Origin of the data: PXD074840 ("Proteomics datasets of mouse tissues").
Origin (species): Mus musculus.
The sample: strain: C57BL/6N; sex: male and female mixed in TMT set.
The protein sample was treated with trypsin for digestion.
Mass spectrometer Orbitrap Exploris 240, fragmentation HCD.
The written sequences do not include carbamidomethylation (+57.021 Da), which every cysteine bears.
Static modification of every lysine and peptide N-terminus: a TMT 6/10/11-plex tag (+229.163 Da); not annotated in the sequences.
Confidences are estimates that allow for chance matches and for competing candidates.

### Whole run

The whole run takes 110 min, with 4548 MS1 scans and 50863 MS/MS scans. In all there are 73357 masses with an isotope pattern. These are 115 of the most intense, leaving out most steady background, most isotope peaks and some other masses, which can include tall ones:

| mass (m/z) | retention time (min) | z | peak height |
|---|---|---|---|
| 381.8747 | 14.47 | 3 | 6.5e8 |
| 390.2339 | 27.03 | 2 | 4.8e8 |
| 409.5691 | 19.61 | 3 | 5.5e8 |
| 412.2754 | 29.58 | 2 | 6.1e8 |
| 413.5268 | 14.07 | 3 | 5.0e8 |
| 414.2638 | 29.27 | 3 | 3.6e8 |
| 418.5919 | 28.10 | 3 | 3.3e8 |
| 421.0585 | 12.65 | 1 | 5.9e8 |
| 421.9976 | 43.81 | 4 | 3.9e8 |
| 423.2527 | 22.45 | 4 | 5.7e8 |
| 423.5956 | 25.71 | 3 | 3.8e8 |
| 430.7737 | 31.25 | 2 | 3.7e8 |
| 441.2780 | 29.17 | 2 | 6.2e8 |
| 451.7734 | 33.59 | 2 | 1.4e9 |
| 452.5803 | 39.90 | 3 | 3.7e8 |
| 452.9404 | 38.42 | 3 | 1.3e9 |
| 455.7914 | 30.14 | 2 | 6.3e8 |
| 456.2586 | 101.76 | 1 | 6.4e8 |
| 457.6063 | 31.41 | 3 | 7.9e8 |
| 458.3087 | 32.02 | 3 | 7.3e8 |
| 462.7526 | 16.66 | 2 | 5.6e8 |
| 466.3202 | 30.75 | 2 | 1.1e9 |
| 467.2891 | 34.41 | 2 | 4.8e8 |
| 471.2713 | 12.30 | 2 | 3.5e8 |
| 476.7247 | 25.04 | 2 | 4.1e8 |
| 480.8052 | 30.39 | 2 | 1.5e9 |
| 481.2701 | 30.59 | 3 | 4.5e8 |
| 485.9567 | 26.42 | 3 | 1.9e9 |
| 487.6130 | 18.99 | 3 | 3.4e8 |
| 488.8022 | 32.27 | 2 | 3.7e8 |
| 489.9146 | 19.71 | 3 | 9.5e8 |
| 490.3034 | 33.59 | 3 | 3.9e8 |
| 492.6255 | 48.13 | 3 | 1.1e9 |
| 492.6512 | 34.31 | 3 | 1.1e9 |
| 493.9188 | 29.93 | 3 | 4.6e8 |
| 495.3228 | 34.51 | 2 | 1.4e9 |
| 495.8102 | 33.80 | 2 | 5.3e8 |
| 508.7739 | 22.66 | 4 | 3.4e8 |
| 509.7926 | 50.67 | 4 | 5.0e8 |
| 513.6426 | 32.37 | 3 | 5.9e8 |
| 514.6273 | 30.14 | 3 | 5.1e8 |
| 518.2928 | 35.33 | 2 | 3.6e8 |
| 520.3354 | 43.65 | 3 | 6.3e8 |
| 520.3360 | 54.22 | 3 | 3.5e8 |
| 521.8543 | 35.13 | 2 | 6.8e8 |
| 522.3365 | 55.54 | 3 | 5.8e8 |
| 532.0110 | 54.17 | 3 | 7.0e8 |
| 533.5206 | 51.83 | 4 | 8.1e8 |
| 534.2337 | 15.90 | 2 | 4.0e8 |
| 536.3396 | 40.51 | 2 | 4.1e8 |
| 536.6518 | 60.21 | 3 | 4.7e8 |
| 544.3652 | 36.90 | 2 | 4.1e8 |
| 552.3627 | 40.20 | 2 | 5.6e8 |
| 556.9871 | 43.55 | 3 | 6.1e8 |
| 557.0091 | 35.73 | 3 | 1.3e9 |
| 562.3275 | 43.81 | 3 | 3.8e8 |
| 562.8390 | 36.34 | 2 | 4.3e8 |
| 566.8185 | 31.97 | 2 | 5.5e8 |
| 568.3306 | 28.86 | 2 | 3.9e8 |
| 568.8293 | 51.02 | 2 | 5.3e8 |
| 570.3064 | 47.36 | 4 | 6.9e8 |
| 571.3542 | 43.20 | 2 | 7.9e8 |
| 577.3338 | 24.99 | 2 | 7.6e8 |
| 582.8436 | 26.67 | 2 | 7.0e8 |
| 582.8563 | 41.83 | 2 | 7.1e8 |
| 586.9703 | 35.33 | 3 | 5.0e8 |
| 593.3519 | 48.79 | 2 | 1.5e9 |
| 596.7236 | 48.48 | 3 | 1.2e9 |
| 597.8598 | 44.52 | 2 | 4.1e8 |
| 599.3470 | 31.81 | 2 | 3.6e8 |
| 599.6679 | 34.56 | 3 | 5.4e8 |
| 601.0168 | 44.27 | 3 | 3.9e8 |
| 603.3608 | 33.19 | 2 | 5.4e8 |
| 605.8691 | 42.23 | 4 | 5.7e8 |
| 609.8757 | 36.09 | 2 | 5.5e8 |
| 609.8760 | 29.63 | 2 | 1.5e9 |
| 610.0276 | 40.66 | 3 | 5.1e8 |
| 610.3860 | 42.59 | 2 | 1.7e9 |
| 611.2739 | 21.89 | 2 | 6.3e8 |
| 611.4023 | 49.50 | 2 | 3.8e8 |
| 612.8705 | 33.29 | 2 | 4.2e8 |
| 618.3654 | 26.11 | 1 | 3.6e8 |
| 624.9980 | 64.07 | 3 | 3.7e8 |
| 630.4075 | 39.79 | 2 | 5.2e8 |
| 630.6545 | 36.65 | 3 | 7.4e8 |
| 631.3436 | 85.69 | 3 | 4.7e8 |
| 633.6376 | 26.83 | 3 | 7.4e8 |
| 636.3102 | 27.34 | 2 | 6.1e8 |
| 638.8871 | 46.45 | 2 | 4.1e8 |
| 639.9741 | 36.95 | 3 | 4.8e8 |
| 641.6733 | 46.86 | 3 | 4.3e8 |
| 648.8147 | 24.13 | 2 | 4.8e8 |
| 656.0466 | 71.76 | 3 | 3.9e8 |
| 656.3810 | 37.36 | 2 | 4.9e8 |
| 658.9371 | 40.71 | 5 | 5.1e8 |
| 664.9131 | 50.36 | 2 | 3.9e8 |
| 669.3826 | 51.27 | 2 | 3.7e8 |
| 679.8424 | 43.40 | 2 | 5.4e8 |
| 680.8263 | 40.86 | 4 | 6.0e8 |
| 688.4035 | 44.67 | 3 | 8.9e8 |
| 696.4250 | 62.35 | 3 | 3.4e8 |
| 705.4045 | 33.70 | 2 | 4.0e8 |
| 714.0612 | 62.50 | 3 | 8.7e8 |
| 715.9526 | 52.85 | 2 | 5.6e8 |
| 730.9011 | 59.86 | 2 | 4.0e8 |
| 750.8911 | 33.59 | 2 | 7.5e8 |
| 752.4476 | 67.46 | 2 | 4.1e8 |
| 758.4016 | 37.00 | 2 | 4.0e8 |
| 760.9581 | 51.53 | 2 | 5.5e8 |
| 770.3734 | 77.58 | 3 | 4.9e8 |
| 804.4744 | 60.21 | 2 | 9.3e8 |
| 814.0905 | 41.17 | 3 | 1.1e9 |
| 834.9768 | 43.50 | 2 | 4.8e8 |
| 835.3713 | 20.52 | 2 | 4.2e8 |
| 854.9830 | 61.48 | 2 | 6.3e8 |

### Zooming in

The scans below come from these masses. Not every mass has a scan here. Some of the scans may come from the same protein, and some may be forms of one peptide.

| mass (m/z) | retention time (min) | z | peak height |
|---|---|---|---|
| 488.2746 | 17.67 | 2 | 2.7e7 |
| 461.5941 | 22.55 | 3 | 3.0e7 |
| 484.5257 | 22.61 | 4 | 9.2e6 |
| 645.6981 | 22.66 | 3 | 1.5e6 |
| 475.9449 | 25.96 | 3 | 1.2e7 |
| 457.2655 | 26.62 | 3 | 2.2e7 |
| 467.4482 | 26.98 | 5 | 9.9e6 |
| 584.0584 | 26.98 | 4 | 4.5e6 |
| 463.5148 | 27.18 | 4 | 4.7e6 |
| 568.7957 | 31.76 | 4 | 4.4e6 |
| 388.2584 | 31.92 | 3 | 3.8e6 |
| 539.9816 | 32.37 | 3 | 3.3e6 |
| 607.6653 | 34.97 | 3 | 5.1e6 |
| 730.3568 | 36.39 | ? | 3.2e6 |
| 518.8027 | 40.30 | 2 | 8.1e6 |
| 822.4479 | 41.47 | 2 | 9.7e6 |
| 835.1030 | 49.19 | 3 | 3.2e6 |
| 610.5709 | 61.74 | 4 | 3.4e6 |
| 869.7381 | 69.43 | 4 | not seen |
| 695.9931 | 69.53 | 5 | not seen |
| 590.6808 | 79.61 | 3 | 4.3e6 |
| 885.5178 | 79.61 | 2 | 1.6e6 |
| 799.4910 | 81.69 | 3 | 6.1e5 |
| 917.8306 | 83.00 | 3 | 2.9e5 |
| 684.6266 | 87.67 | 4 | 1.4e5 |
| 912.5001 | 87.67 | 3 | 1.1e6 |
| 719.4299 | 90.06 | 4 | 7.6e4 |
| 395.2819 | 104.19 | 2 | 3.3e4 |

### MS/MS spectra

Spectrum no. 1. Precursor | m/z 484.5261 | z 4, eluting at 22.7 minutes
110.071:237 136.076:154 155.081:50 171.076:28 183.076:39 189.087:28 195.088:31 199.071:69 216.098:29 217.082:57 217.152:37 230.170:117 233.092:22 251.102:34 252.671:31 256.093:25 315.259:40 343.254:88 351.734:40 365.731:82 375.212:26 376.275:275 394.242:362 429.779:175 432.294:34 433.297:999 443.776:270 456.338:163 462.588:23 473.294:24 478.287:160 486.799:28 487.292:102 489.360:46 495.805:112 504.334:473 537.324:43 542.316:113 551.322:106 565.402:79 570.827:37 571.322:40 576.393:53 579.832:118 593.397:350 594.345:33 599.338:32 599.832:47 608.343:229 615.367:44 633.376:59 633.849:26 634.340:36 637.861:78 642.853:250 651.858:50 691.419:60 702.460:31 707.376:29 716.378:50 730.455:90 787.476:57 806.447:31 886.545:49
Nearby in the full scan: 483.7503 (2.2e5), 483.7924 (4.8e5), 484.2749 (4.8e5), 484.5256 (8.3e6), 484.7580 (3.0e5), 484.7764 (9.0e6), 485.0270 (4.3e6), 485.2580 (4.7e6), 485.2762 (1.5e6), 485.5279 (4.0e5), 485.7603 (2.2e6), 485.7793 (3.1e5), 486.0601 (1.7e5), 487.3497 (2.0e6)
Marked peaks:
376.28 y1+ +K
433.30 y2+ +G
217.15 y2++
504.33 y3+ +A
252.67 y3++
633.38 y4+ +E
343.25 b1+ +I
456.34 b2+ +I
593.40 b3+ +H
730.46 b4+ +H
365.73 b4++
787.48 b5+ +G
394.24 b5++
886.55 b6+ +V
443.78 b6++
487.29 b7++ +S
551.32 b8++ +Q
579.83 b9++ +G
608.34 b10++ +G
651.86 b11++ +S
716.38 b12++ +E
615.37 y4-H2O+
478.29 b7-H2O++
542.32 b8-H2O++
570.83 b9-H2O++
571.32 b9-NH3++
599.34 b10-H2O++
599.83 b10-NH3++
642.85 b11-H2O++
707.38 b12-H2O++
315.26 a1+
565.40 a3+
702.46 a4+
189.09 int SE-CO
195.09 int HG
199.07 int SE-H2O
216.10 int SQ
217.08 int SE
110.07 Imm-H
230.17 whole tag
Suggested sequence: IIHHGVSQGGSEAGK
Match probability: 99%
Close rivals: none
Source protein: Suprabasin (Sbsn, Q8CIT9)

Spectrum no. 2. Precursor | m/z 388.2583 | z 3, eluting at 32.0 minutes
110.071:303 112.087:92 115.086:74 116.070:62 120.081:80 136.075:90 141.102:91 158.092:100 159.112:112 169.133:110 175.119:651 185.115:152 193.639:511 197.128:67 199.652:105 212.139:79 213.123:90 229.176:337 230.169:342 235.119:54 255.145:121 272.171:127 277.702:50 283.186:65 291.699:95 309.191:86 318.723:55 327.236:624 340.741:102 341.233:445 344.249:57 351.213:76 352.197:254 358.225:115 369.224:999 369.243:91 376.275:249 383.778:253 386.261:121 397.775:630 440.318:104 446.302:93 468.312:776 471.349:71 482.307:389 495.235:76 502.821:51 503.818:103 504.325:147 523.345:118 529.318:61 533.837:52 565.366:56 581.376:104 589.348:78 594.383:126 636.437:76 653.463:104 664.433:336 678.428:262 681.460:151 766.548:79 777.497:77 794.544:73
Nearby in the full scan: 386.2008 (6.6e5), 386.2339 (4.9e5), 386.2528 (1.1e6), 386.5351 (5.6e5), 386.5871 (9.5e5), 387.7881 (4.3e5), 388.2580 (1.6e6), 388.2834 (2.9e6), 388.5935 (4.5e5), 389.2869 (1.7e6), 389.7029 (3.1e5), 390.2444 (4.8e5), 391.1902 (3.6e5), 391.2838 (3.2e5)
Marked peaks:
175.12 y1+ +R
272.17 y2+ +P
369.22 y3+ +P
185.12 y3++
482.31 y4+ +I
581.38 y5+ +V
678.43 y6+ +P
777.50 y7+ +V
193.64 b1++ +R
291.70 b3++ +VP
681.46 b4+ +V
341.23 b4++
794.54 b5+ +I
397.78 b5++
446.30 b6++ +P
158.09 y1-NH3+
255.15 y2-NH3+
351.21 y3-H2O+
352.20 y3-NH3+
468.31 b2-NH3+
565.37 b3-NH3+
283.19 b3-NH3++
664.43 b4-NH3+
653.46 a4+
766.55 a5+
169.13 int VP-CO
197.13 int VP
112.09 Imm-R-NH3
230.17 whole tag
Suggested sequence: RVPVIPPR
Match probability: 99%
Close rivals: none
Source protein: Prolargin (Prelp, Q9JK53)

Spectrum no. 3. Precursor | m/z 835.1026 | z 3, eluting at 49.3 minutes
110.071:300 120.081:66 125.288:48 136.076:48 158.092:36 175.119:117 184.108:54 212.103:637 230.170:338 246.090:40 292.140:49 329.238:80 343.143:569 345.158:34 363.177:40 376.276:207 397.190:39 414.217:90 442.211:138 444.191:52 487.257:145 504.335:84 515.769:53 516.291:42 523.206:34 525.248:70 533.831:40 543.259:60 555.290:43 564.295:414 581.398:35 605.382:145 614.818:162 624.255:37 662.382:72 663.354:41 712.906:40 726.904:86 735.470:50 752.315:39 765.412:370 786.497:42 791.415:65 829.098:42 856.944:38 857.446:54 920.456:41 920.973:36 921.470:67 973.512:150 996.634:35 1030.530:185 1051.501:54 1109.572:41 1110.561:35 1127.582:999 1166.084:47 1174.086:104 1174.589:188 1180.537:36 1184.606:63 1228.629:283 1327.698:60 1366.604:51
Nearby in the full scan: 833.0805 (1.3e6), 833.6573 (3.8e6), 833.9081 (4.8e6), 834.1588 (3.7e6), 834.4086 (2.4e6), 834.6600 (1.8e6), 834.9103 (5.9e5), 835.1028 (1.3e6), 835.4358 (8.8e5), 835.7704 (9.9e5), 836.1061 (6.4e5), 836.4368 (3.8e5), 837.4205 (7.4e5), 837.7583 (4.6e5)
Marked peaks:
175.12 y1+ +R
516.29 y5+
663.35 y6+ +F
791.42 y7+ +Q
920.46 y8+ +E
1051.50 y9+ +M
1180.54 y10+ +E
1366.60 y12+ +GE
329.24 b1+ +V
533.83 b8++
662.38 b11++ +AGE
726.90 b12++ +E
856.94 b14++ +ME
920.97 b15++ +Q
158.09 y1-NH3+
581.40 b3-NH3+
735.47 b5-NH3+
829.10 precursor-H2O+++
120.08 Imm-F
230.17 whole tag
857.45 b14++ iso1
921.47 b15++ iso1
Suggested sequence: VIRPGVSQAGEEMEQFGQGVR
Match probability: 90%
Close rivals: none
Source protein: a variant or close relative of Suprabasin (Sbsn, Q8CIT9)

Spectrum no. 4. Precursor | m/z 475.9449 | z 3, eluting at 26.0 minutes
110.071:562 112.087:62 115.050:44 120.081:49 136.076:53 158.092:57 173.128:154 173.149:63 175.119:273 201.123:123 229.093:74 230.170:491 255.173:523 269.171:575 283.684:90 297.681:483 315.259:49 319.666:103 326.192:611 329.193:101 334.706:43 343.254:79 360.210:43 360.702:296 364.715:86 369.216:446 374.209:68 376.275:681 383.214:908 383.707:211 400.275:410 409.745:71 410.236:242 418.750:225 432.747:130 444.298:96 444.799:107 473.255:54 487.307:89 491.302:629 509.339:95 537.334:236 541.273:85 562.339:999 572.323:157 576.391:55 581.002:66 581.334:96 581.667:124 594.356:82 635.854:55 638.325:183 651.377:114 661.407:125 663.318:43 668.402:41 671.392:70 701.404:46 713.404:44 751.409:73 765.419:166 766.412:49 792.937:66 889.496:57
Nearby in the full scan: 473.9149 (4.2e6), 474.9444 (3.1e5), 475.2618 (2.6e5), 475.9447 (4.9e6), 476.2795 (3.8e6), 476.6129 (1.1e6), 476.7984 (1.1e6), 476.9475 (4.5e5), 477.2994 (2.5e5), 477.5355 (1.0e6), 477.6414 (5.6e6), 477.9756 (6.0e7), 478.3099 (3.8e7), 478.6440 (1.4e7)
Marked peaks:
376.28 y1+ +K
491.30 y2+ +D
562.34 y3+ +A
661.41 y4+ +V
889.50 y7+ +GGN
343.25 b1+ +L
400.28 b2+ +G
537.33 b3+ +H
269.17 b3++
594.36 b4+ +G
297.68 b4++
651.38 b5+ +G
326.19 b5++
765.42 b6+ +N
383.21 b6++
432.75 b7++ +V
374.21 b6-H2O++
315.26 a1+
509.34 a3+
115.05 int GG
229.09 int GGN
110.07 Imm-H
230.17 whole tag
Suggested sequence: LGHGGNVADK
Match probability: 99%
Close rivals: none
Source protein: Suprabasin (Sbsn, Q8CIT9)

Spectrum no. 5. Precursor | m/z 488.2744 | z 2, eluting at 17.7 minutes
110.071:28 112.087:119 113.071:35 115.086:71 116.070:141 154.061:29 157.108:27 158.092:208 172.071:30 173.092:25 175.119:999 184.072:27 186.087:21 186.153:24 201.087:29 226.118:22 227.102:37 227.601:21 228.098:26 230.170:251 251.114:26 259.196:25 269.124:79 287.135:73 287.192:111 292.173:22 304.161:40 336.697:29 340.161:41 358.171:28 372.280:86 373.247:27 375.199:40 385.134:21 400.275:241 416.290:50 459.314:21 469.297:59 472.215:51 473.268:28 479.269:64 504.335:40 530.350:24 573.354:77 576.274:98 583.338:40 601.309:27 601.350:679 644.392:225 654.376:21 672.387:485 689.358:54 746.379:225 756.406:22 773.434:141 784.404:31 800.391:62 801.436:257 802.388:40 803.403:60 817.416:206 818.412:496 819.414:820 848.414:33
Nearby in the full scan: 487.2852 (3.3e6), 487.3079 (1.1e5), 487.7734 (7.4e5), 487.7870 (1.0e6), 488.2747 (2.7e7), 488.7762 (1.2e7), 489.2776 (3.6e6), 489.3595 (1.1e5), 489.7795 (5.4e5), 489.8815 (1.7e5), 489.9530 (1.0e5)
Marked peaks:
175.12 y1+ +R
304.16 y2+ +E
375.20 y3+ +A
576.27 y5+ +SN
689.36 y6+ +L
287.19 b1+ +G
400.28 b2+ +L
601.35 b4+ +SN
672.39 b5+ +A
801.44 b6+ +E
157.11 y1-H2O+
158.09 y1-NH3+
287.14 y2-NH3+
358.17 y3-NH3+
472.22 y4-NH3+
469.30 b3-H2O+
583.34 b4-H2O+
654.38 b5-H2O+
784.40 b6-NH3+
259.20 a1+
372.28 a2+
459.31 a3+
573.35 a4+
644.39 a5+
773.43 a6+
479.27 precursor-H2O++
173.09 int AE-CO
186.09 int NA
201.09 int AE
112.09 Imm-R-NH3
230.17 whole tag
Suggested sequence: GLSNAER
Match probability: 95%
Close rivals: none
Source protein: Suprabasin (Sbsn, Q8CIT9)

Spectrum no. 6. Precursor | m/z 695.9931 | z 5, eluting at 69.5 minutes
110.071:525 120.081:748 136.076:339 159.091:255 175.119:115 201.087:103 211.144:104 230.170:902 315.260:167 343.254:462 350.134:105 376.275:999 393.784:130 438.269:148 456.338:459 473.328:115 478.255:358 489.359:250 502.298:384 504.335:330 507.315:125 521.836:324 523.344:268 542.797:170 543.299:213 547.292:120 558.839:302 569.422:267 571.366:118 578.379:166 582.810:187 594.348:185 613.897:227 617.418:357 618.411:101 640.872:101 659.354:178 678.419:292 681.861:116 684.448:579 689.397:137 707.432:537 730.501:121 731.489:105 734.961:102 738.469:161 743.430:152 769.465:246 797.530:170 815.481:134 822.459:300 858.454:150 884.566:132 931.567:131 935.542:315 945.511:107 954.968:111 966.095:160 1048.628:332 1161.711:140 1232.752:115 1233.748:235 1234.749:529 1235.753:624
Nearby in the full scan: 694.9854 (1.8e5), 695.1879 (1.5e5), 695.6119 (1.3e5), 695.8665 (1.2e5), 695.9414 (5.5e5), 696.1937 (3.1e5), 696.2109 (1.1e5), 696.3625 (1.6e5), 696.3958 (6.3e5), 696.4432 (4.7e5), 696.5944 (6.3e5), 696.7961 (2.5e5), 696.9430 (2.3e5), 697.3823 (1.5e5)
Marked peaks:
376.28 y1+ +K
523.34 y2+ +F
743.43 y4+ +GY
738.47 b5+
438.27 b6++ +H
502.30 b7++ +Q
558.84 b8++ +L
689.40 b14+++
110.07 Imm-H
120.08 Imm-F
136.08 Imm-Y
230.17 whole tag
Suggested sequence: VPQAIHQLYLDSNKIETIPNGYFK
Match probability: 90%
Close rivals: none
Source protein: Prolargin (Prelp, Q9JK53)

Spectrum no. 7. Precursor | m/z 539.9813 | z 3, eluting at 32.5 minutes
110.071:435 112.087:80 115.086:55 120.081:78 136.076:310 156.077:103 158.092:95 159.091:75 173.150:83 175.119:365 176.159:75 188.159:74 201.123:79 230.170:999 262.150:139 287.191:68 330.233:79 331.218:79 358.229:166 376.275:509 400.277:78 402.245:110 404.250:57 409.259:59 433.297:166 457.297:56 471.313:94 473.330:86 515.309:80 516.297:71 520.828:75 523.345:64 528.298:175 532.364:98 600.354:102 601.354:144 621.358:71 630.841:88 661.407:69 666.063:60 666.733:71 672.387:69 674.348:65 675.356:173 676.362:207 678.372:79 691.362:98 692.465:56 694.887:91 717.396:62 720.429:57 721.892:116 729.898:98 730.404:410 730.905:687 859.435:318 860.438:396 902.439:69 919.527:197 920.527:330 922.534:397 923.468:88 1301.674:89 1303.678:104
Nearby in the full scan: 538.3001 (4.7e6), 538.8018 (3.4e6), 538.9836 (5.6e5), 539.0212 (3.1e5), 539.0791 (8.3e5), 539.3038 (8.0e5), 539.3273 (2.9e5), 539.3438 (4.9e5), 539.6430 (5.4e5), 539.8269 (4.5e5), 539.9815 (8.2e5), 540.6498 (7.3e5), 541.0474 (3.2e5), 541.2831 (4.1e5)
Relative to scan 5, the neutral mass is about 642.39 Da heavier. Recurring here: scan 5's b1+, b2+, b4+ and b5+.
Marked peaks:
376.28 y1+ +K
433.30 y2+ +G
532.36 y3+ +V
661.41 y4+ +E
409.26 y5++ +R
287.19 b1+ +G
400.28 b2+ +L
601.35 b4+ +SN
672.39 b5+ +A
112.09 Imm-R-NH3
230.17 whole tag
Suggested sequence: GLSNAEREVGK
Match probability: 90%
Close rivals: none
Source protein: Suprabasin (Sbsn, Q8CIT9)

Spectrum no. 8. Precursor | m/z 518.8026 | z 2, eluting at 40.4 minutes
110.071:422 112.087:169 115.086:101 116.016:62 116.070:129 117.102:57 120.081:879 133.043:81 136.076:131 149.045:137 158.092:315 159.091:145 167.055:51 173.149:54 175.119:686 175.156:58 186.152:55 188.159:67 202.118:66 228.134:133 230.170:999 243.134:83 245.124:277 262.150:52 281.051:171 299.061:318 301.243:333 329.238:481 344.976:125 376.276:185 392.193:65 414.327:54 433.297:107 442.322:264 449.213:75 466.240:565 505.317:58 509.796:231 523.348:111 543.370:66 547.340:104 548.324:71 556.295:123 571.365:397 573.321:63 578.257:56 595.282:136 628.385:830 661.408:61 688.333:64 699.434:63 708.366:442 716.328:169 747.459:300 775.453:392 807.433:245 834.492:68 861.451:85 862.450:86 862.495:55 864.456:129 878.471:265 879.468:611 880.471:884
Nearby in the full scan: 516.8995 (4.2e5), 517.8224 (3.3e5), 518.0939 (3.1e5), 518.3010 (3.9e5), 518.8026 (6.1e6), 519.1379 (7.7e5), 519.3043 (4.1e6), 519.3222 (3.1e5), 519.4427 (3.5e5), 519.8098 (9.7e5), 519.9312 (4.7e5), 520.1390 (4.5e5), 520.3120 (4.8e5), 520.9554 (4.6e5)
Marked peaks:
175.12 y1+ +R
262.15 y2+ +S
466.24 y4+ +GF
595.28 y5+ +E
708.37 y6+ +I
329.24 b1+ +V
442.32 b2+ +I
571.37 b3+ +E
628.39 b4+ +G
775.45 b5+ +F
158.09 y1-NH3+
245.12 y2-NH3+
392.19 y3-NH3+
449.21 y4-NH3+
578.26 y5-NH3+
301.24 a1+
414.33 a2+
543.37 a3+
747.46 a5+
509.80 precursor-H2O++
243.13 int IE
112.09 Imm-R-NH3
120.08 Imm-F
230.17 whole tag
Suggested sequence: VIEGFSR
Match probability: 99%
Close rivals: none
Source protein: Suprabasin (Sbsn, Q8CIT9)

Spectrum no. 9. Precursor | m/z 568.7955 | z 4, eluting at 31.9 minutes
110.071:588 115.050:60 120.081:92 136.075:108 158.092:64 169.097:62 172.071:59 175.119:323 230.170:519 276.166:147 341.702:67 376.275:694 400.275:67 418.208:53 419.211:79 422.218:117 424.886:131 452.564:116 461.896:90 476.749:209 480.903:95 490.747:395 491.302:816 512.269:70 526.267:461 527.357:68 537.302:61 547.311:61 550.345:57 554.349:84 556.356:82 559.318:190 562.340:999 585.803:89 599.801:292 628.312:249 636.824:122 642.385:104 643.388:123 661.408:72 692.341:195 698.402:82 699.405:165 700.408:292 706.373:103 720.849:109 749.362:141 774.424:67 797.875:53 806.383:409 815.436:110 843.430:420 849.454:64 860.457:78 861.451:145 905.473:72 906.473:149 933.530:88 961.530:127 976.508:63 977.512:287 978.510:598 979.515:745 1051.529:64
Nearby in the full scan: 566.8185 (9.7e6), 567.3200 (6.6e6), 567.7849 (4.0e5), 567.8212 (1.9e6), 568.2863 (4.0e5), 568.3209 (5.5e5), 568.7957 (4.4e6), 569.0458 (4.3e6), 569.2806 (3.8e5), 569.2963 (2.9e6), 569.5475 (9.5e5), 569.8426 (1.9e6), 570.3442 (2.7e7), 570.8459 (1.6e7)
Marked peaks:
376.28 y1+ +K
491.30 y2+ +D
562.34 y3+ +A
661.41 y4+ +V
706.37 b5+
843.43 b6+ +H
422.22 b6++
490.75 b7++ +H
1051.53 b8+ +A
526.27 b8++
599.80 b9++ +F
628.31 b10++ +G
419.21 b10+++
692.34 b11++ +Q
461.90 b11+++
720.85 b12++ +G
480.90 b12+++
749.36 b13++ +G
806.38 b14++ +N
797.88 b14-NH3++
815.44 a6+
115.05 int GG
172.07 int GN
110.07 Imm-H
120.08 Imm-F
230.17 whole tag
Suggested sequence: FGQGSHHAFGQGGNVADK
Match probability: 99%
Close rivals: none
Source protein: Suprabasin (Sbsn, Q8CIT9) (or a close relative)

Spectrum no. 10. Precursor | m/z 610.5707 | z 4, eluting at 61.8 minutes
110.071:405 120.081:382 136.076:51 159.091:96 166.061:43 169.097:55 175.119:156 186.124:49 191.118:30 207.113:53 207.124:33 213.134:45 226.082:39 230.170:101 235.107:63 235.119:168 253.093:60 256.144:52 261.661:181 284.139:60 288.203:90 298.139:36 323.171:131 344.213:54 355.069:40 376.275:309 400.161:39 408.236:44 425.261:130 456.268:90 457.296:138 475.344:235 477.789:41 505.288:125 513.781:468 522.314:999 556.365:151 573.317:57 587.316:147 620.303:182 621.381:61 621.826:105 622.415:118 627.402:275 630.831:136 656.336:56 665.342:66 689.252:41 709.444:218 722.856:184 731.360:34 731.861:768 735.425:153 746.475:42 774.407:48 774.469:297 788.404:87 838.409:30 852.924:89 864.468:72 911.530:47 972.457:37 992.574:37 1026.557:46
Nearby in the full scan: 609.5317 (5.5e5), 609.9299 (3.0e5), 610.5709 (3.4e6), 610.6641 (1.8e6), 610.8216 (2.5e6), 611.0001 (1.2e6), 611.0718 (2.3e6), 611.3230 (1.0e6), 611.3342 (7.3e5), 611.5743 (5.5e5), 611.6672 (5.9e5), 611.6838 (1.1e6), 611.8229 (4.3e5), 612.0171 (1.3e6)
Marked peaks:
175.12 y1+ +R
288.20 y2+ +L
425.26 y3+ +H
213.13 y3++
522.31 y4+ +P
261.66 y4++
621.38 y5+ +V
735.43 y6+ +N
864.47 y7+ +E
344.21 b1+ +N
457.30 b2+ +L
556.37 b3+ +V
627.40 b4+ +A
774.47 b5+ +F
911.53 b6+ +H
456.27 b6++
1026.56 b7+ +D
513.78 b7++
587.32 b8++ +F
630.83 b9++ +S
731.86 b11++ +SD
788.40 b12++ +L
852.92 b13++ +E
408.24 y3-NH3+
505.29 y4-NH3+
621.83 b9-H2O++
665.34 b10-H2O++
722.86 b11-H2O++
746.48 a5+
207.11 int FS-CO
207.12 int PH-CO
235.11 int FS
235.12 int PH
253.09 int HD
400.16 int FHD
110.07 Imm-H
120.08 Imm-F
230.17 whole tag
Suggested sequence: NLVAFHDFSSDLENVPHLR
Match probability: 99%
Close rivals: none
Source protein: Prolargin (Prelp, Q9JK53)

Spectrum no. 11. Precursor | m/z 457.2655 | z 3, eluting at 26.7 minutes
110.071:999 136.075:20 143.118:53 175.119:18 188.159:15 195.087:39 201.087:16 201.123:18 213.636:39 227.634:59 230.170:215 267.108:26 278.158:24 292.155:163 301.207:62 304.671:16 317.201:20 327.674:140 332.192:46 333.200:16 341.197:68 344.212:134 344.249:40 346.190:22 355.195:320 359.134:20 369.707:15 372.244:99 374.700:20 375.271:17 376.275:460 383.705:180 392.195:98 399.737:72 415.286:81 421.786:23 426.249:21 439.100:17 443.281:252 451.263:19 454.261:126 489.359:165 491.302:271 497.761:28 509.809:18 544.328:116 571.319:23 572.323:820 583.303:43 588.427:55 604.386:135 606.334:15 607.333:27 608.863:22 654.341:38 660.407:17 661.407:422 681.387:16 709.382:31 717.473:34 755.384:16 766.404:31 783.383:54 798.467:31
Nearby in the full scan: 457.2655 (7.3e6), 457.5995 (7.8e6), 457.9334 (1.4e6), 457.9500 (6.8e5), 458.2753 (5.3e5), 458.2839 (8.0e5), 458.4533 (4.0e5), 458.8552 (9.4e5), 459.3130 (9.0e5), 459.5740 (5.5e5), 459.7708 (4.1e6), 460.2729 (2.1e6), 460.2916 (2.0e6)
Marked peaks:
376.28 y1+ +K
491.30 y2+ +D
604.39 y3+ +L
661.41 y4+ +G
798.47 y5+ +H
399.74 y5++
344.21 b1+ +N
443.28 b2+ +V
572.32 b3+ +E
709.38 b4+ +H
355.20 b4++
766.40 b5+ +G
383.71 b5++
497.76 b7++ +LD
346.19 b4-H2O++
374.70 b5-H2O++
415.29 a2+
544.33 a3+
681.39 a4+
451.26 precursor-H2O+++
195.09 int HG
267.11 int EH
110.07 Imm-H
230.17 whole tag
Suggested sequence: NVEHGLDK
Match probability: 99%
Close rivals: none
Source protein: Suprabasin (Sbsn, Q8CIT9)

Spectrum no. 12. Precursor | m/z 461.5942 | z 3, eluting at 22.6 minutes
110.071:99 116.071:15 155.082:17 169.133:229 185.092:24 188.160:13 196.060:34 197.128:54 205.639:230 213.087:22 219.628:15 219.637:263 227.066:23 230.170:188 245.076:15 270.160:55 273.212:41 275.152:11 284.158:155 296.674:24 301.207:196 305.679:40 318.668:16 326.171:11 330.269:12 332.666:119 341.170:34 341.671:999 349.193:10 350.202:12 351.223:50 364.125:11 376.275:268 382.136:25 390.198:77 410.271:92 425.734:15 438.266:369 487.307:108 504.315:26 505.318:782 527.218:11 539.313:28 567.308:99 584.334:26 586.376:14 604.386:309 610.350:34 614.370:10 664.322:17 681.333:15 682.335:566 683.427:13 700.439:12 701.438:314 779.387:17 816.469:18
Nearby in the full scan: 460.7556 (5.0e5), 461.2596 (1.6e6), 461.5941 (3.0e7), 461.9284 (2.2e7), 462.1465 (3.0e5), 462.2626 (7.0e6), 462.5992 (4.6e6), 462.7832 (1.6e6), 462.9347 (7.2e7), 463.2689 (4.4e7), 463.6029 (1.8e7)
Marked peaks:
376.28 y1+ +K
505.32 y2+ +E
604.39 y3+ +V
701.44 y4+ +P
351.22 y4++
816.47 y5+ +D
301.21 b1+ +A
438.27 b2+ +H
219.64 b2++
567.31 b3+ +E
284.16 b3++
682.34 b4+ +D
341.67 b4++
779.39 b5+ +P
390.20 b5++
487.31 y2-H2O+
586.38 y3-H2O+
683.43 y4-H2O+
275.15 b3-H2O++
664.32 b4-H2O+
332.67 b4-H2O++
273.21 a1+
410.27 a2+
539.31 a3+
169.13 int PV-CO
185.09 int DP-CO
197.13 int PV
213.09 int DP
227.07 int ED-H2O
245.08 int ED
326.17 int PVE
364.13 int HED-H2O
382.14 int HED
110.07 Imm-H
230.17 whole tag
Suggested sequence: AHEDPVEK
Match probability: 99%
Close rivals: none
Source protein: Suprabasin (Sbsn, Q8CIT9)

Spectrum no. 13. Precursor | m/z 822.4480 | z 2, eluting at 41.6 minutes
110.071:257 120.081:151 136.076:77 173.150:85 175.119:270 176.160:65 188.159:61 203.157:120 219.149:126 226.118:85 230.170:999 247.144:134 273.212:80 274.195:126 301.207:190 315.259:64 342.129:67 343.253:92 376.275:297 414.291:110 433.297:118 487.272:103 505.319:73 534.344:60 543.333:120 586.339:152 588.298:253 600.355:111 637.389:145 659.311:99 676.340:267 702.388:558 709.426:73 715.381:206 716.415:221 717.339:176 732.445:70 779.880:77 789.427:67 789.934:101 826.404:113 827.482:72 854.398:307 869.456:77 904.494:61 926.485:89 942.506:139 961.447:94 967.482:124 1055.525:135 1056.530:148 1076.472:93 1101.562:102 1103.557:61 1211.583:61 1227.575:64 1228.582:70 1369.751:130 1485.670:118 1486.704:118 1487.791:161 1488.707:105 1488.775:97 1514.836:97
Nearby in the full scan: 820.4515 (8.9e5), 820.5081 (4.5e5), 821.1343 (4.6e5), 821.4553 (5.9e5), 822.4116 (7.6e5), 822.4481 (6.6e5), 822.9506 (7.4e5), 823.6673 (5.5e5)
Marked peaks:
175.12 y1+ +R
702.39 y7+
1101.56 y11+
301.21 b1+ +A
414.29 b2+ +L
543.33 b3+ +E
600.36 b4+ +G
827.48 b6+ +IN
942.51 b7+ +N(deam)
273.21 a1+
230.17 whole tag
Suggested sequence: ALEGINN(deam)GITQAGR
Match probability: 99%
Close rivals: none
Source protein: Suprabasin (Sbsn, Q8CIT9)

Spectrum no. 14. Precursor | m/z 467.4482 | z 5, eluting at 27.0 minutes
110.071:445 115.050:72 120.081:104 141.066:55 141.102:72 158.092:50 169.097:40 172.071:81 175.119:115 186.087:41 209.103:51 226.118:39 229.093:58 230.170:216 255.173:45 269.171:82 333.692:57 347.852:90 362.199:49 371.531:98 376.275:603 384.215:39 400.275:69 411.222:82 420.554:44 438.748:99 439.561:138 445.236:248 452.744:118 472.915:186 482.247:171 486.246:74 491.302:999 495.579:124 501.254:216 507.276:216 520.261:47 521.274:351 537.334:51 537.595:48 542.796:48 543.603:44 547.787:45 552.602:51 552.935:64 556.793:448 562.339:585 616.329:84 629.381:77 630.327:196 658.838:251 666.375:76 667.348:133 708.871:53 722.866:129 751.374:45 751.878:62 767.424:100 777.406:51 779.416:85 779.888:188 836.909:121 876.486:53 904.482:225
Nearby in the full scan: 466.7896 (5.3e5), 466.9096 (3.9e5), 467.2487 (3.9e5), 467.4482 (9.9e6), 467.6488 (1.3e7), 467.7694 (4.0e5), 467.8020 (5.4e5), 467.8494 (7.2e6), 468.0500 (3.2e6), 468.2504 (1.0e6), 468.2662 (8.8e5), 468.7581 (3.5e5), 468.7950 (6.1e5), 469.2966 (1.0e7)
Marked peaks:
376.28 y1+ +K
491.30 y2+ +D
562.34 y3+ +A
400.28 b2+ +LG
537.33 b3+ +H
269.17 b3++
666.38 b4+ +E
333.69 b4++
767.42 b5+ +T
384.22 b5++
904.48 b6+ +H
452.74 b6++
521.27 b7++ +H
347.85 b7+++
556.79 b8++ +A
371.53 b8+++
630.33 b9++ +F
420.55 b9+++
658.84 b10++ +G
439.56 b10+++
722.87 b11++ +Q
482.25 b11+++
751.37 b12++ +G
501.25 b12+++
779.89 b13++ +G
520.26 b13+++
836.91 b14++ +N
547.79 b8-H2O++
876.49 a6+
115.05 int GG
158.09 int GQ-CO
172.07 int GN
186.09 int GQ
209.10 int HA
229.09 int GGN
110.07 Imm-H
120.08 Imm-F
230.17 whole tag
751.88 b12++ iso1
Suggested sequence: LGHETHHAFGQGGNVADK
Match probability: 99%
Close rivals: none
Source protein: Suprabasin (Sbsn, Q8CIT9)

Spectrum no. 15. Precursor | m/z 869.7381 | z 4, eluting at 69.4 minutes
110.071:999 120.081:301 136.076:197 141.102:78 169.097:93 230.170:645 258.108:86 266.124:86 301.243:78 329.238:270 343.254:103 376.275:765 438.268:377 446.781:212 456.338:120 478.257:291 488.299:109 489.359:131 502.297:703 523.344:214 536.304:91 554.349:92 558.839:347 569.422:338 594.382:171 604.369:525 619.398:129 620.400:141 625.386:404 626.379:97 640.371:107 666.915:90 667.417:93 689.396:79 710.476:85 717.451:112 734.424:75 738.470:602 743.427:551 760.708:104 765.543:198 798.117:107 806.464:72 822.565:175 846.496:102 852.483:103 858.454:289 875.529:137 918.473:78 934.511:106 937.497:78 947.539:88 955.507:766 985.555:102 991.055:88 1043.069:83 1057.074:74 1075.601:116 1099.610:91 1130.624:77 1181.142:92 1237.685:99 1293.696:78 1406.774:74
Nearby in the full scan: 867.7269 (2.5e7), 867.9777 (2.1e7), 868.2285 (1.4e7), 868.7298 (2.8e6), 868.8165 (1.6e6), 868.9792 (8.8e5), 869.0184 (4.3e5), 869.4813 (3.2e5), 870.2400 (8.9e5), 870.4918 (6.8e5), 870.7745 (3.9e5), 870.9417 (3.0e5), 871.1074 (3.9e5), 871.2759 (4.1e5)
Same neutral mass as scan 6, in a different charge state and at about the same time. Recurring here: that scan's b5+, b6++, b7++, b8++, b14+++, y1+, y2+ and y4+.
Marked peaks:
376.28 y1+ +K
523.34 y2+ +F
743.43 y4+ +GY
329.24 b1+ +V
554.35 b3+ +PQ
625.39 b4+ +A
738.47 b5+ +I
875.53 b6+ +H
438.27 b6++
502.30 b7++ +Q
558.84 b8++ +L
640.37 b9++ +Y
689.40 b14+++
937.50 y6-NH3+
301.24 a1+
710.48 a5+
266.12 int HQ
110.07 Imm-H
120.08 Imm-F
136.08 Imm-Y
230.17 whole tag
Suggested sequence: VPQAIHQLYLDSNKIETIPNGYFK
Match probability: 90%
Close rivals: none
Source protein: Prolargin (Prelp, Q9JK53)

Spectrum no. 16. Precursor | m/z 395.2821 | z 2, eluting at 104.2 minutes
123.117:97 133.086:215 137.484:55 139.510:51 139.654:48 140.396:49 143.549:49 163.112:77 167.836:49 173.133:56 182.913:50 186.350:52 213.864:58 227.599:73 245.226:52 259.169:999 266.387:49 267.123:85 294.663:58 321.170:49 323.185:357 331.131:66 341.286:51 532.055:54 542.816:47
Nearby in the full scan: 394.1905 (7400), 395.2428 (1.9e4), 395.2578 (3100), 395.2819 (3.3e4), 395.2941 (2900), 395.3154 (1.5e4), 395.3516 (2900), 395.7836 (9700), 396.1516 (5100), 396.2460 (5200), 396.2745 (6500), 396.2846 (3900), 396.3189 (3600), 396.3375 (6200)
Marked peaks: none made
Suggested sequence: no confident match

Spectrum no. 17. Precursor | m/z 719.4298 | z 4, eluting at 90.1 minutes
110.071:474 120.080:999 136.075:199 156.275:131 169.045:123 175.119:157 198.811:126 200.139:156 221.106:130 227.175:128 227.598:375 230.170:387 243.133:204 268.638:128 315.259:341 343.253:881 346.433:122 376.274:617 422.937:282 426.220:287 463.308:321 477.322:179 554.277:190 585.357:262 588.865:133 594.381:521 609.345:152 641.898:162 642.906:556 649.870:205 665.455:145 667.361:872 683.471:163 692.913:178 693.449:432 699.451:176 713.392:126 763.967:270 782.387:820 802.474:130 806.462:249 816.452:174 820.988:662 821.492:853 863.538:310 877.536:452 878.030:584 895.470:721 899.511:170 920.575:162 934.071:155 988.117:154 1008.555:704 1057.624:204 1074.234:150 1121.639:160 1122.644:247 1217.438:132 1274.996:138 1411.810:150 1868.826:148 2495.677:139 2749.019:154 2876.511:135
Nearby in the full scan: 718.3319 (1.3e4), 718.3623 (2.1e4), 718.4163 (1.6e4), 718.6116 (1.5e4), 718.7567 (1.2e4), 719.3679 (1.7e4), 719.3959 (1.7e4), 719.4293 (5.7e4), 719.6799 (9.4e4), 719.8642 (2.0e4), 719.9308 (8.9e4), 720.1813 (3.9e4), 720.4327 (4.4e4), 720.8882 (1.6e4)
Marked peaks:
175.12 y1+ +R
426.22 y3+ +HN
554.28 y4+ +Q
667.36 y5+ +L
782.39 y6+ +D
895.47 y7+ +L
1008.56 y8+ +L
1121.64 y9+ +L
343.25 b1+ +I
594.38 b4+ +PPG
693.45 b5+ +V
642.91 b8++ +FSK
699.45 b9++ +L
763.97 b10++ +E
820.99 b11++ +N
877.54 b12++ +L
934.07 b13++ +L
315.26 a1+
665.46 a5+
227.18 int LL
243.13 int LE
110.07 Imm-H
120.08 Imm-F
230.17 whole tag
821.49 b11++ iso1
878.03 b12++ iso1
Suggested sequence: IPPGVFSKLENLLLLDLQHNR
Match probability: 99%
Close rivals: none
Source protein: Prolargin (Prelp, Q9JK53)

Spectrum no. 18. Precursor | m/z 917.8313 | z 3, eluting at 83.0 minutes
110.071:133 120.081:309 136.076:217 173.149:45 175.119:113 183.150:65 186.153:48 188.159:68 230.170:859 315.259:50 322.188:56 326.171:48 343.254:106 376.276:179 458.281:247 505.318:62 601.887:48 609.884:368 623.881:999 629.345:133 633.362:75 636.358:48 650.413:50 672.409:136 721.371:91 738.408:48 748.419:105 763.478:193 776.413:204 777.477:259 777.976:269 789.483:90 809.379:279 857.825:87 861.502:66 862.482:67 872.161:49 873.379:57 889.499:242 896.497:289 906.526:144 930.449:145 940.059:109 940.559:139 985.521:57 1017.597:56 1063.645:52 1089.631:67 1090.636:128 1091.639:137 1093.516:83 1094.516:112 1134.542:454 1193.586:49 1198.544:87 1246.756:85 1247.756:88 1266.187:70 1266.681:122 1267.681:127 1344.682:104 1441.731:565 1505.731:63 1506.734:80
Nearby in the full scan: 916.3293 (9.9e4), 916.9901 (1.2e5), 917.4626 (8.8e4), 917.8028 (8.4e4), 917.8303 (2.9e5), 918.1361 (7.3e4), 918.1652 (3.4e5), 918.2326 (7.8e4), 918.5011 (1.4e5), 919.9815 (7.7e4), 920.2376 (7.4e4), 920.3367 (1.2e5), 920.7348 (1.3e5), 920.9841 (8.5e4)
Marked peaks:
175.12 y1+ +R
322.19 y2+ +F
873.38 y6+
1198.54 y9+ +PLD
1505.73 y12+ +PPI
343.25 b1+ +L
458.28 b2+ +D
629.35 b4+ +GN
776.41 b5+ +F
889.50 b6+ +L
1246.76 b7+ +K
623.88 b7++
672.41 b8++ +P
777.48 b10++ +PI
940.06 b13++ +PLD
809.38 y6-CH4SO+
1134.54 y9-CH4SO+
1344.68 y11-CH4SO+
1441.73 y12-CH4SO+
315.26 a1+
748.42 a5+
861.50 a6+
896.50 precursor-CH4SO+++
326.17 int PLD
633.36 int PPIPLD
120.08 Imm-F
230.17 whole tag
777.98 b10++ iso1
940.56 b13++ iso1
1247.76 b7+ iso1
1506.73 y12+ iso1
Suggested sequence: LDGNFLKPPIPLDLMM(ox)CFR
Match probability: 50%
Close rivals: LDGNFLKPPIPLDLM(ox)MCFR (50%)
These differ only in where the modification sits.
Source protein: Prolargin (Prelp, Q9JK53)

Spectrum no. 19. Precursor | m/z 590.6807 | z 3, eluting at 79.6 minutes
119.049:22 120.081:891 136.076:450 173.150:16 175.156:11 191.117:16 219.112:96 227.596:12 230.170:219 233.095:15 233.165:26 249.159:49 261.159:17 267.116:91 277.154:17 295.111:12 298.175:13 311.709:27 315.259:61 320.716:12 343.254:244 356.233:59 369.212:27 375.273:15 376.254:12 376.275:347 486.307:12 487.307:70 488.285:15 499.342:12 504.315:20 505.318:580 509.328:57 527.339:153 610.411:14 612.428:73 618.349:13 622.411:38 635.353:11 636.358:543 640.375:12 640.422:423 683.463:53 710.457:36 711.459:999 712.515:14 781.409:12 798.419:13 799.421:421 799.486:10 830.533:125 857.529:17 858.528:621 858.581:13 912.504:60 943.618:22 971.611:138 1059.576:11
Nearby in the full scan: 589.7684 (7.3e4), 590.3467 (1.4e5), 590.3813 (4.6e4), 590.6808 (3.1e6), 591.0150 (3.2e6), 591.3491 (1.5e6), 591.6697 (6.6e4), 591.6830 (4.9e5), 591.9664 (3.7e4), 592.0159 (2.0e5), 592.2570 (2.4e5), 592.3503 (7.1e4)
Marked peaks:
376.28 y1+ +K
505.32 y2+ +E
636.36 y3+ +M
799.42 y4+ +Y
912.50 y5+ +L
1059.58 y6+ +F
343.25 b1+ +L
527.34 b3+ +PS
640.42 b4+ +L
711.46 b5+ +A
858.53 b6+ +F
971.61 b7+ +L
487.31 y2-H2O+
618.35 y3-H2O+
781.41 y4-H2O+
509.33 b3-H2O+
622.41 b4-H2O+
315.26 a1+
499.34 a3+
612.43 a4+
683.46 a5+
830.53 a6+
943.62 a7+
191.12 int AF-CO
219.11 int AF
233.17 int FL-CO
249.16 int LY-CO
261.16 int FL
267.12 int YM-CO
277.15 int LY
295.11 int YM
298.18 int PSL
369.21 int PSLA
120.08 Imm-F
136.08 Imm-Y
230.17 whole tag
Suggested sequence: LPSLAFLYMEK
Match probability: 99%
Close rivals: none
Source protein: Prolargin (Prelp, Q9JK53)

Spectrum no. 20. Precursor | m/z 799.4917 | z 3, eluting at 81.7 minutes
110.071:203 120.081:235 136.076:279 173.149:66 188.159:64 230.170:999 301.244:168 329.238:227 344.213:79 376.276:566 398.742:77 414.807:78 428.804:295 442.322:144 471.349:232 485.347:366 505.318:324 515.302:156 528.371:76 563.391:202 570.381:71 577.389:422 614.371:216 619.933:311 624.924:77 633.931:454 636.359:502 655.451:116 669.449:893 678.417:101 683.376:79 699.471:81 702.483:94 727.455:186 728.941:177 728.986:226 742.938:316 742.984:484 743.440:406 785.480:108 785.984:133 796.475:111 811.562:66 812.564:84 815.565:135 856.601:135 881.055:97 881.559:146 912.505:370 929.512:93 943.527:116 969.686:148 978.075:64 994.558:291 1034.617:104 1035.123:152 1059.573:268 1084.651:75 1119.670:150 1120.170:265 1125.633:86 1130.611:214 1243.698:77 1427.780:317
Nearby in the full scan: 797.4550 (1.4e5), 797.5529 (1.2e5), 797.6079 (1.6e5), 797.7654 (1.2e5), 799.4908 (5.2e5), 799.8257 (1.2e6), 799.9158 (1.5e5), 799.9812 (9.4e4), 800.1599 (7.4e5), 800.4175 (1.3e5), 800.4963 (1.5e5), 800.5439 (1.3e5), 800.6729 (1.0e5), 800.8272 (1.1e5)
Against scan 19, this peptide measures about 626.43 Da heavier. Recurring here: that scan's y1+, y2+, y3+, y5+ and y6+. Moved by the same mass: that scan's b1+ to 969.69 (b5+ here).
Marked peaks:
376.28 y1+ +K
505.32 y2+ +E
636.36 y3+ +M
912.51 y5+ +LY
1059.57 y6+ +F
1130.61 y7+ +A
1243.70 y8+ +L
1427.78 y10+ +PS
978.08 y13++ +GKL
1034.62 y14++ +L
329.24 b1+ +V
442.32 b2+ +L
856.60 b4+ +GK
428.80 b4++
969.69 b5+ +L
485.35 b5++
577.39 b7++ +PS
633.93 b8++ +L
669.45 b9++ +A
742.98 b10++ +F
881.06 b12++ +LY
624.92 b8-H2O++
301.24 a1+
471.35 a3+
528.37 int LGK
120.08 Imm-F
136.08 Imm-Y
230.17 whole tag
881.56 b12++ iso1
1035.12 y14++ iso1
Suggested sequence: VLGKLPSLAFLYMEK
Match probability: 99%
Close rivals: none
Source protein: Prolargin (Prelp, Q9JK53)

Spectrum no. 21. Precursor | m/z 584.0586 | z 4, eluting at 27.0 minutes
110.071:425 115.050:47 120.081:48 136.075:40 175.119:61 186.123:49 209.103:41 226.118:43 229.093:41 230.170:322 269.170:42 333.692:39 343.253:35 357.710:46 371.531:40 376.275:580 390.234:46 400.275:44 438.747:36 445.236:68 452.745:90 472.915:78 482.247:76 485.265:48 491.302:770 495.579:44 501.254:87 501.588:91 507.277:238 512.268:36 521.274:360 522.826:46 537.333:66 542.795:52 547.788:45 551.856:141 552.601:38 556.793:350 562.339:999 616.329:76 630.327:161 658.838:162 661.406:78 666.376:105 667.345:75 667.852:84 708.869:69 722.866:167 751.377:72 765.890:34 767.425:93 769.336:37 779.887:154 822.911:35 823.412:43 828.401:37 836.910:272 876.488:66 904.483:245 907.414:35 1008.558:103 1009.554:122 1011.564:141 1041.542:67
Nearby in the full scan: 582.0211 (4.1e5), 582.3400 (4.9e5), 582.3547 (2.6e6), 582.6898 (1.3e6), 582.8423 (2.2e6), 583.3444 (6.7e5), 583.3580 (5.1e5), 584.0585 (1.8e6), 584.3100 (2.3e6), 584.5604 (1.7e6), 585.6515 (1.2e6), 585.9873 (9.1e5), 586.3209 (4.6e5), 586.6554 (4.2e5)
Same neutral mass as scan 14, at another charge and at about the same time. Shared peaks include scan 14's b11+++, b12++, b12+++, b13++, b14++, y1+, y2+ and y3+.
Marked peaks:
376.28 y1+ +K
491.30 y2+ +D
562.34 y3+ +A
661.41 y4+ +V
343.25 b1+ +L
400.28 b2+ +G
537.33 b3+ +H
269.17 b3++
666.38 b4+ +E
333.69 b4++
767.43 b5+ +T
904.48 b6+ +H
452.75 b6++
1041.54 b7+ +H
521.27 b7++
556.79 b8++ +A
371.53 b8+++
630.33 b9++ +F
658.84 b10++ +G
722.87 b11++ +Q
482.25 b11+++
751.38 b12++ +G
501.25 b12+++
779.89 b13++ +G
836.91 b14++ +N
512.27 b7-H2O++
547.79 b8-H2O++
828.40 b14-NH3++
876.49 a6+
115.05 int GG
209.10 int HA
229.09 int GGN
110.07 Imm-H
120.08 Imm-F
230.17 whole tag
501.59 b12+++ iso1
Suggested sequence: LGHETHHAFGQGGNVADK
Match probability: 99%
Close rivals: none
Source protein: Suprabasin (Sbsn, Q8CIT9)

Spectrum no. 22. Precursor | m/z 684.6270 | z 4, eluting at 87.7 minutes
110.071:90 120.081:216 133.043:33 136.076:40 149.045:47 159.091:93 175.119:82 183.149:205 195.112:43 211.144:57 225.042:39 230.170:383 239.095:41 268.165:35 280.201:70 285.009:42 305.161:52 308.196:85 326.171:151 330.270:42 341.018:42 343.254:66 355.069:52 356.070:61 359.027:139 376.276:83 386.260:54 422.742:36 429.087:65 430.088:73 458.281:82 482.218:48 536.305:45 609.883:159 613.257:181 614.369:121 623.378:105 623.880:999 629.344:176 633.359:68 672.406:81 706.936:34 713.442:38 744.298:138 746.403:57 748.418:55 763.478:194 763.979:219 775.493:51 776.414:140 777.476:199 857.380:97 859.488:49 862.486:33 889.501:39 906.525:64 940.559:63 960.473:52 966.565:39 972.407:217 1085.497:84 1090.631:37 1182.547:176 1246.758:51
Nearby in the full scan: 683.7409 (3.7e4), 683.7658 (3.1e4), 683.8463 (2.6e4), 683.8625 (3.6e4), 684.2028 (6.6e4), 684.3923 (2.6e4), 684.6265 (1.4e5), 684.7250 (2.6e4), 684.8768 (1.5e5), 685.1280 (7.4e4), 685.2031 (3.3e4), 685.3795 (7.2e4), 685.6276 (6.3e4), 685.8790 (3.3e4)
Marked peaks:
175.12 y1+ +R
482.22 y3+ +CF
613.26 y4+ +M
744.30 y5+ +M
857.38 y6+ +L
972.41 y7+ +D
1085.50 y8+ +L
1182.55 y9+ +P
343.25 b1+ +L
458.28 b2+ +D
629.34 b4+ +GN
776.41 b5+ +F
889.50 b6+ +L
1246.76 b7+ +K
623.88 b7++
672.41 b8++ +P
777.48 b10++ +PI
305.16 y2-NH3+
748.42 a5+
183.15 int PI-CO
195.11 int PP
211.14 int PI
308.20 int PPI
326.17 int PLD
536.31 int PIPLD
633.36 int PPIPLD
120.08 Imm-F
133.04 Imm-C(cam)
230.17 whole tag
Suggested sequence: LDGNFLKPPIPLDLMMCFR
Match probability: 99%
Close rivals: none
Source protein: Prolargin (Prelp, Q9JK53)

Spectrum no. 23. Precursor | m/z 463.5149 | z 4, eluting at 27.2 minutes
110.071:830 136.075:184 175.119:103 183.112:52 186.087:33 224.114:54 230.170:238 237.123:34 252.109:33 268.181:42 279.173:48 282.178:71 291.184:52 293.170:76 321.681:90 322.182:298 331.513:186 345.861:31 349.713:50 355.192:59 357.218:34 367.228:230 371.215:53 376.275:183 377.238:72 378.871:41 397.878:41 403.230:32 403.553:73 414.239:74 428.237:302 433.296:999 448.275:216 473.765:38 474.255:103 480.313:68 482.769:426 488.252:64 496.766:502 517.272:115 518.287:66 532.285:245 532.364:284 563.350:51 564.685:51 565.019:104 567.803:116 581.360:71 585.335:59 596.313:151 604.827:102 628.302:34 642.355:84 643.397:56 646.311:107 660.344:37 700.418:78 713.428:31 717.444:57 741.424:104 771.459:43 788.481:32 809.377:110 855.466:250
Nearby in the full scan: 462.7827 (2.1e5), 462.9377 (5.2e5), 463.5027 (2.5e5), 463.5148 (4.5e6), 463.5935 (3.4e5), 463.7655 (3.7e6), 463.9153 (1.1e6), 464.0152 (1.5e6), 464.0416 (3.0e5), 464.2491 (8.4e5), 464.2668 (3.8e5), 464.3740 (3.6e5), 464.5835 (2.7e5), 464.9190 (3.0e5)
Marked peaks:
376.28 y1+ +K
433.30 y2+ +G
532.36 y3+ +V
717.44 y5+ +GQ
788.48 y6+ +A
377.24 b1+ +F
448.28 b2+ +A
585.34 b3+ +H
293.17 b3++
642.36 b4+ +G
321.68 b4++
741.42 b5+ +V
371.22 b5++
855.47 b6+ +N
428.24 b6++
496.77 b7++ +H
331.51 b7+++
532.29 b8++ +A
355.19 b8+++
567.80 b9++ +A
378.87 b9+++
596.31 b10++ +G
397.88 b10+++
660.34 b11++ +Q
643.40 y4-NH3+
700.42 y5-NH3+
771.46 y6-NH3+
488.25 b7-NH3++
713.43 a5+
186.09 int GQ
224.11 int NH-CO
252.11 int NH
110.07 Imm-H
230.17 whole tag
Suggested sequence: FAHGVNHAAGQVGK
Match probability: 99%
Close rivals: none
Source protein: Suprabasin (Sbsn, Q8CIT9)
Probable second peptide in the scan: HLTYENVER/3 at m/z 463.92, with y1+ 175.12, y3+ 403.23, b2+ 480.31, y4+ 517.27, b3+ 581.36, y5+ 646.31, y6+ 809.38

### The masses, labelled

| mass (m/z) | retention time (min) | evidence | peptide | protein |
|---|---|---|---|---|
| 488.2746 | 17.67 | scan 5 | GLSNAER | Sbsn |
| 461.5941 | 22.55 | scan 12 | AHEDPVEK | Sbsn |
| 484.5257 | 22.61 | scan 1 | IIHHGVSQGGSEAGK | Sbsn |
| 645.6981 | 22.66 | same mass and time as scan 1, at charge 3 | IIHHGVSQGGSEAGK | Sbsn |
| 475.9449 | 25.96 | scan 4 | LGHGGNVADK | Sbsn |
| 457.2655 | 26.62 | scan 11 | NVEHGLDK | Sbsn |
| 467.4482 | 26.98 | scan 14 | LGHETHHAFGQGGNVADK | Sbsn |
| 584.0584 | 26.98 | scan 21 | LGHETHHAFGQGGNVADK | Sbsn |
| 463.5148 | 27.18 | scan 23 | FAHGVNHAAGQVGK | Sbsn |
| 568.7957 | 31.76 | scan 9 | FGQGSHHAFGQGGNVADK | Sbsn (or a close relative) |
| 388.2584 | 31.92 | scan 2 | RVPVIPPR | Prelp |
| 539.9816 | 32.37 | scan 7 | GLSNAEREVGK | Sbsn |
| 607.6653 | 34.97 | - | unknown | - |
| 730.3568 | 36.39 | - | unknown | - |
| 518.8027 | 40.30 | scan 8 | VIEGFSR | Sbsn |
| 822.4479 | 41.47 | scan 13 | ALEGINN(deam)GITQAGR | Sbsn |
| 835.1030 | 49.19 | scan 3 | VIRPGVSQAGEEMEQFGQGVR | a variant or close relative of Sbsn |
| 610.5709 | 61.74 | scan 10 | NLVAFHDFSSDLENVPHLR | Prelp |
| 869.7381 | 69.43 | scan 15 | VPQAIHQLYLDSNKIETIPNGYFK | Prelp |
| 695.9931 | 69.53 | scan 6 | VPQAIHQLYLDSNKIETIPNGYFK | Prelp |
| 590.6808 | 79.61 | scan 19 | LPSLAFLYMEK | Prelp |
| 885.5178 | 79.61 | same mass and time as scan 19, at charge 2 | LPSLAFLYMEK | Prelp |
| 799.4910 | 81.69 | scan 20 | VLGKLPSLAFLYMEK | Prelp |
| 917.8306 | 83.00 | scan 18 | LDGNFLKPPIPLDLMM(ox)CFR (site uncertain) | Prelp |
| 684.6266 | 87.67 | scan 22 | LDGNFLKPPIPLDLMMCFR | Prelp |
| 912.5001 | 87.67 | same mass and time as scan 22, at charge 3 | LDGNFLKPPIPLDLMMCFR | Prelp |
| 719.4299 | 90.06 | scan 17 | IPPGVFSKLENLLLLDLQHNR | Prelp |
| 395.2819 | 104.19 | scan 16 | unknown | - |

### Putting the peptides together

- Scans 1, 3, 4, 5, 7, 8, 9, 11, 12, 13, 14, 21 and 23: 12 peptides of Suprabasin (Sbsn, Q8CIT9) or of its close relatives.
- Scans 2, 6, 10, 15, 17, 18, 19, 20 and 22: 7 peptides of Prolargin (Prelp, Q9JK53). These scans cover residues 92-99, 141-155, 182-202, 236-259, 331-349 and 353-371 of its 378 residues.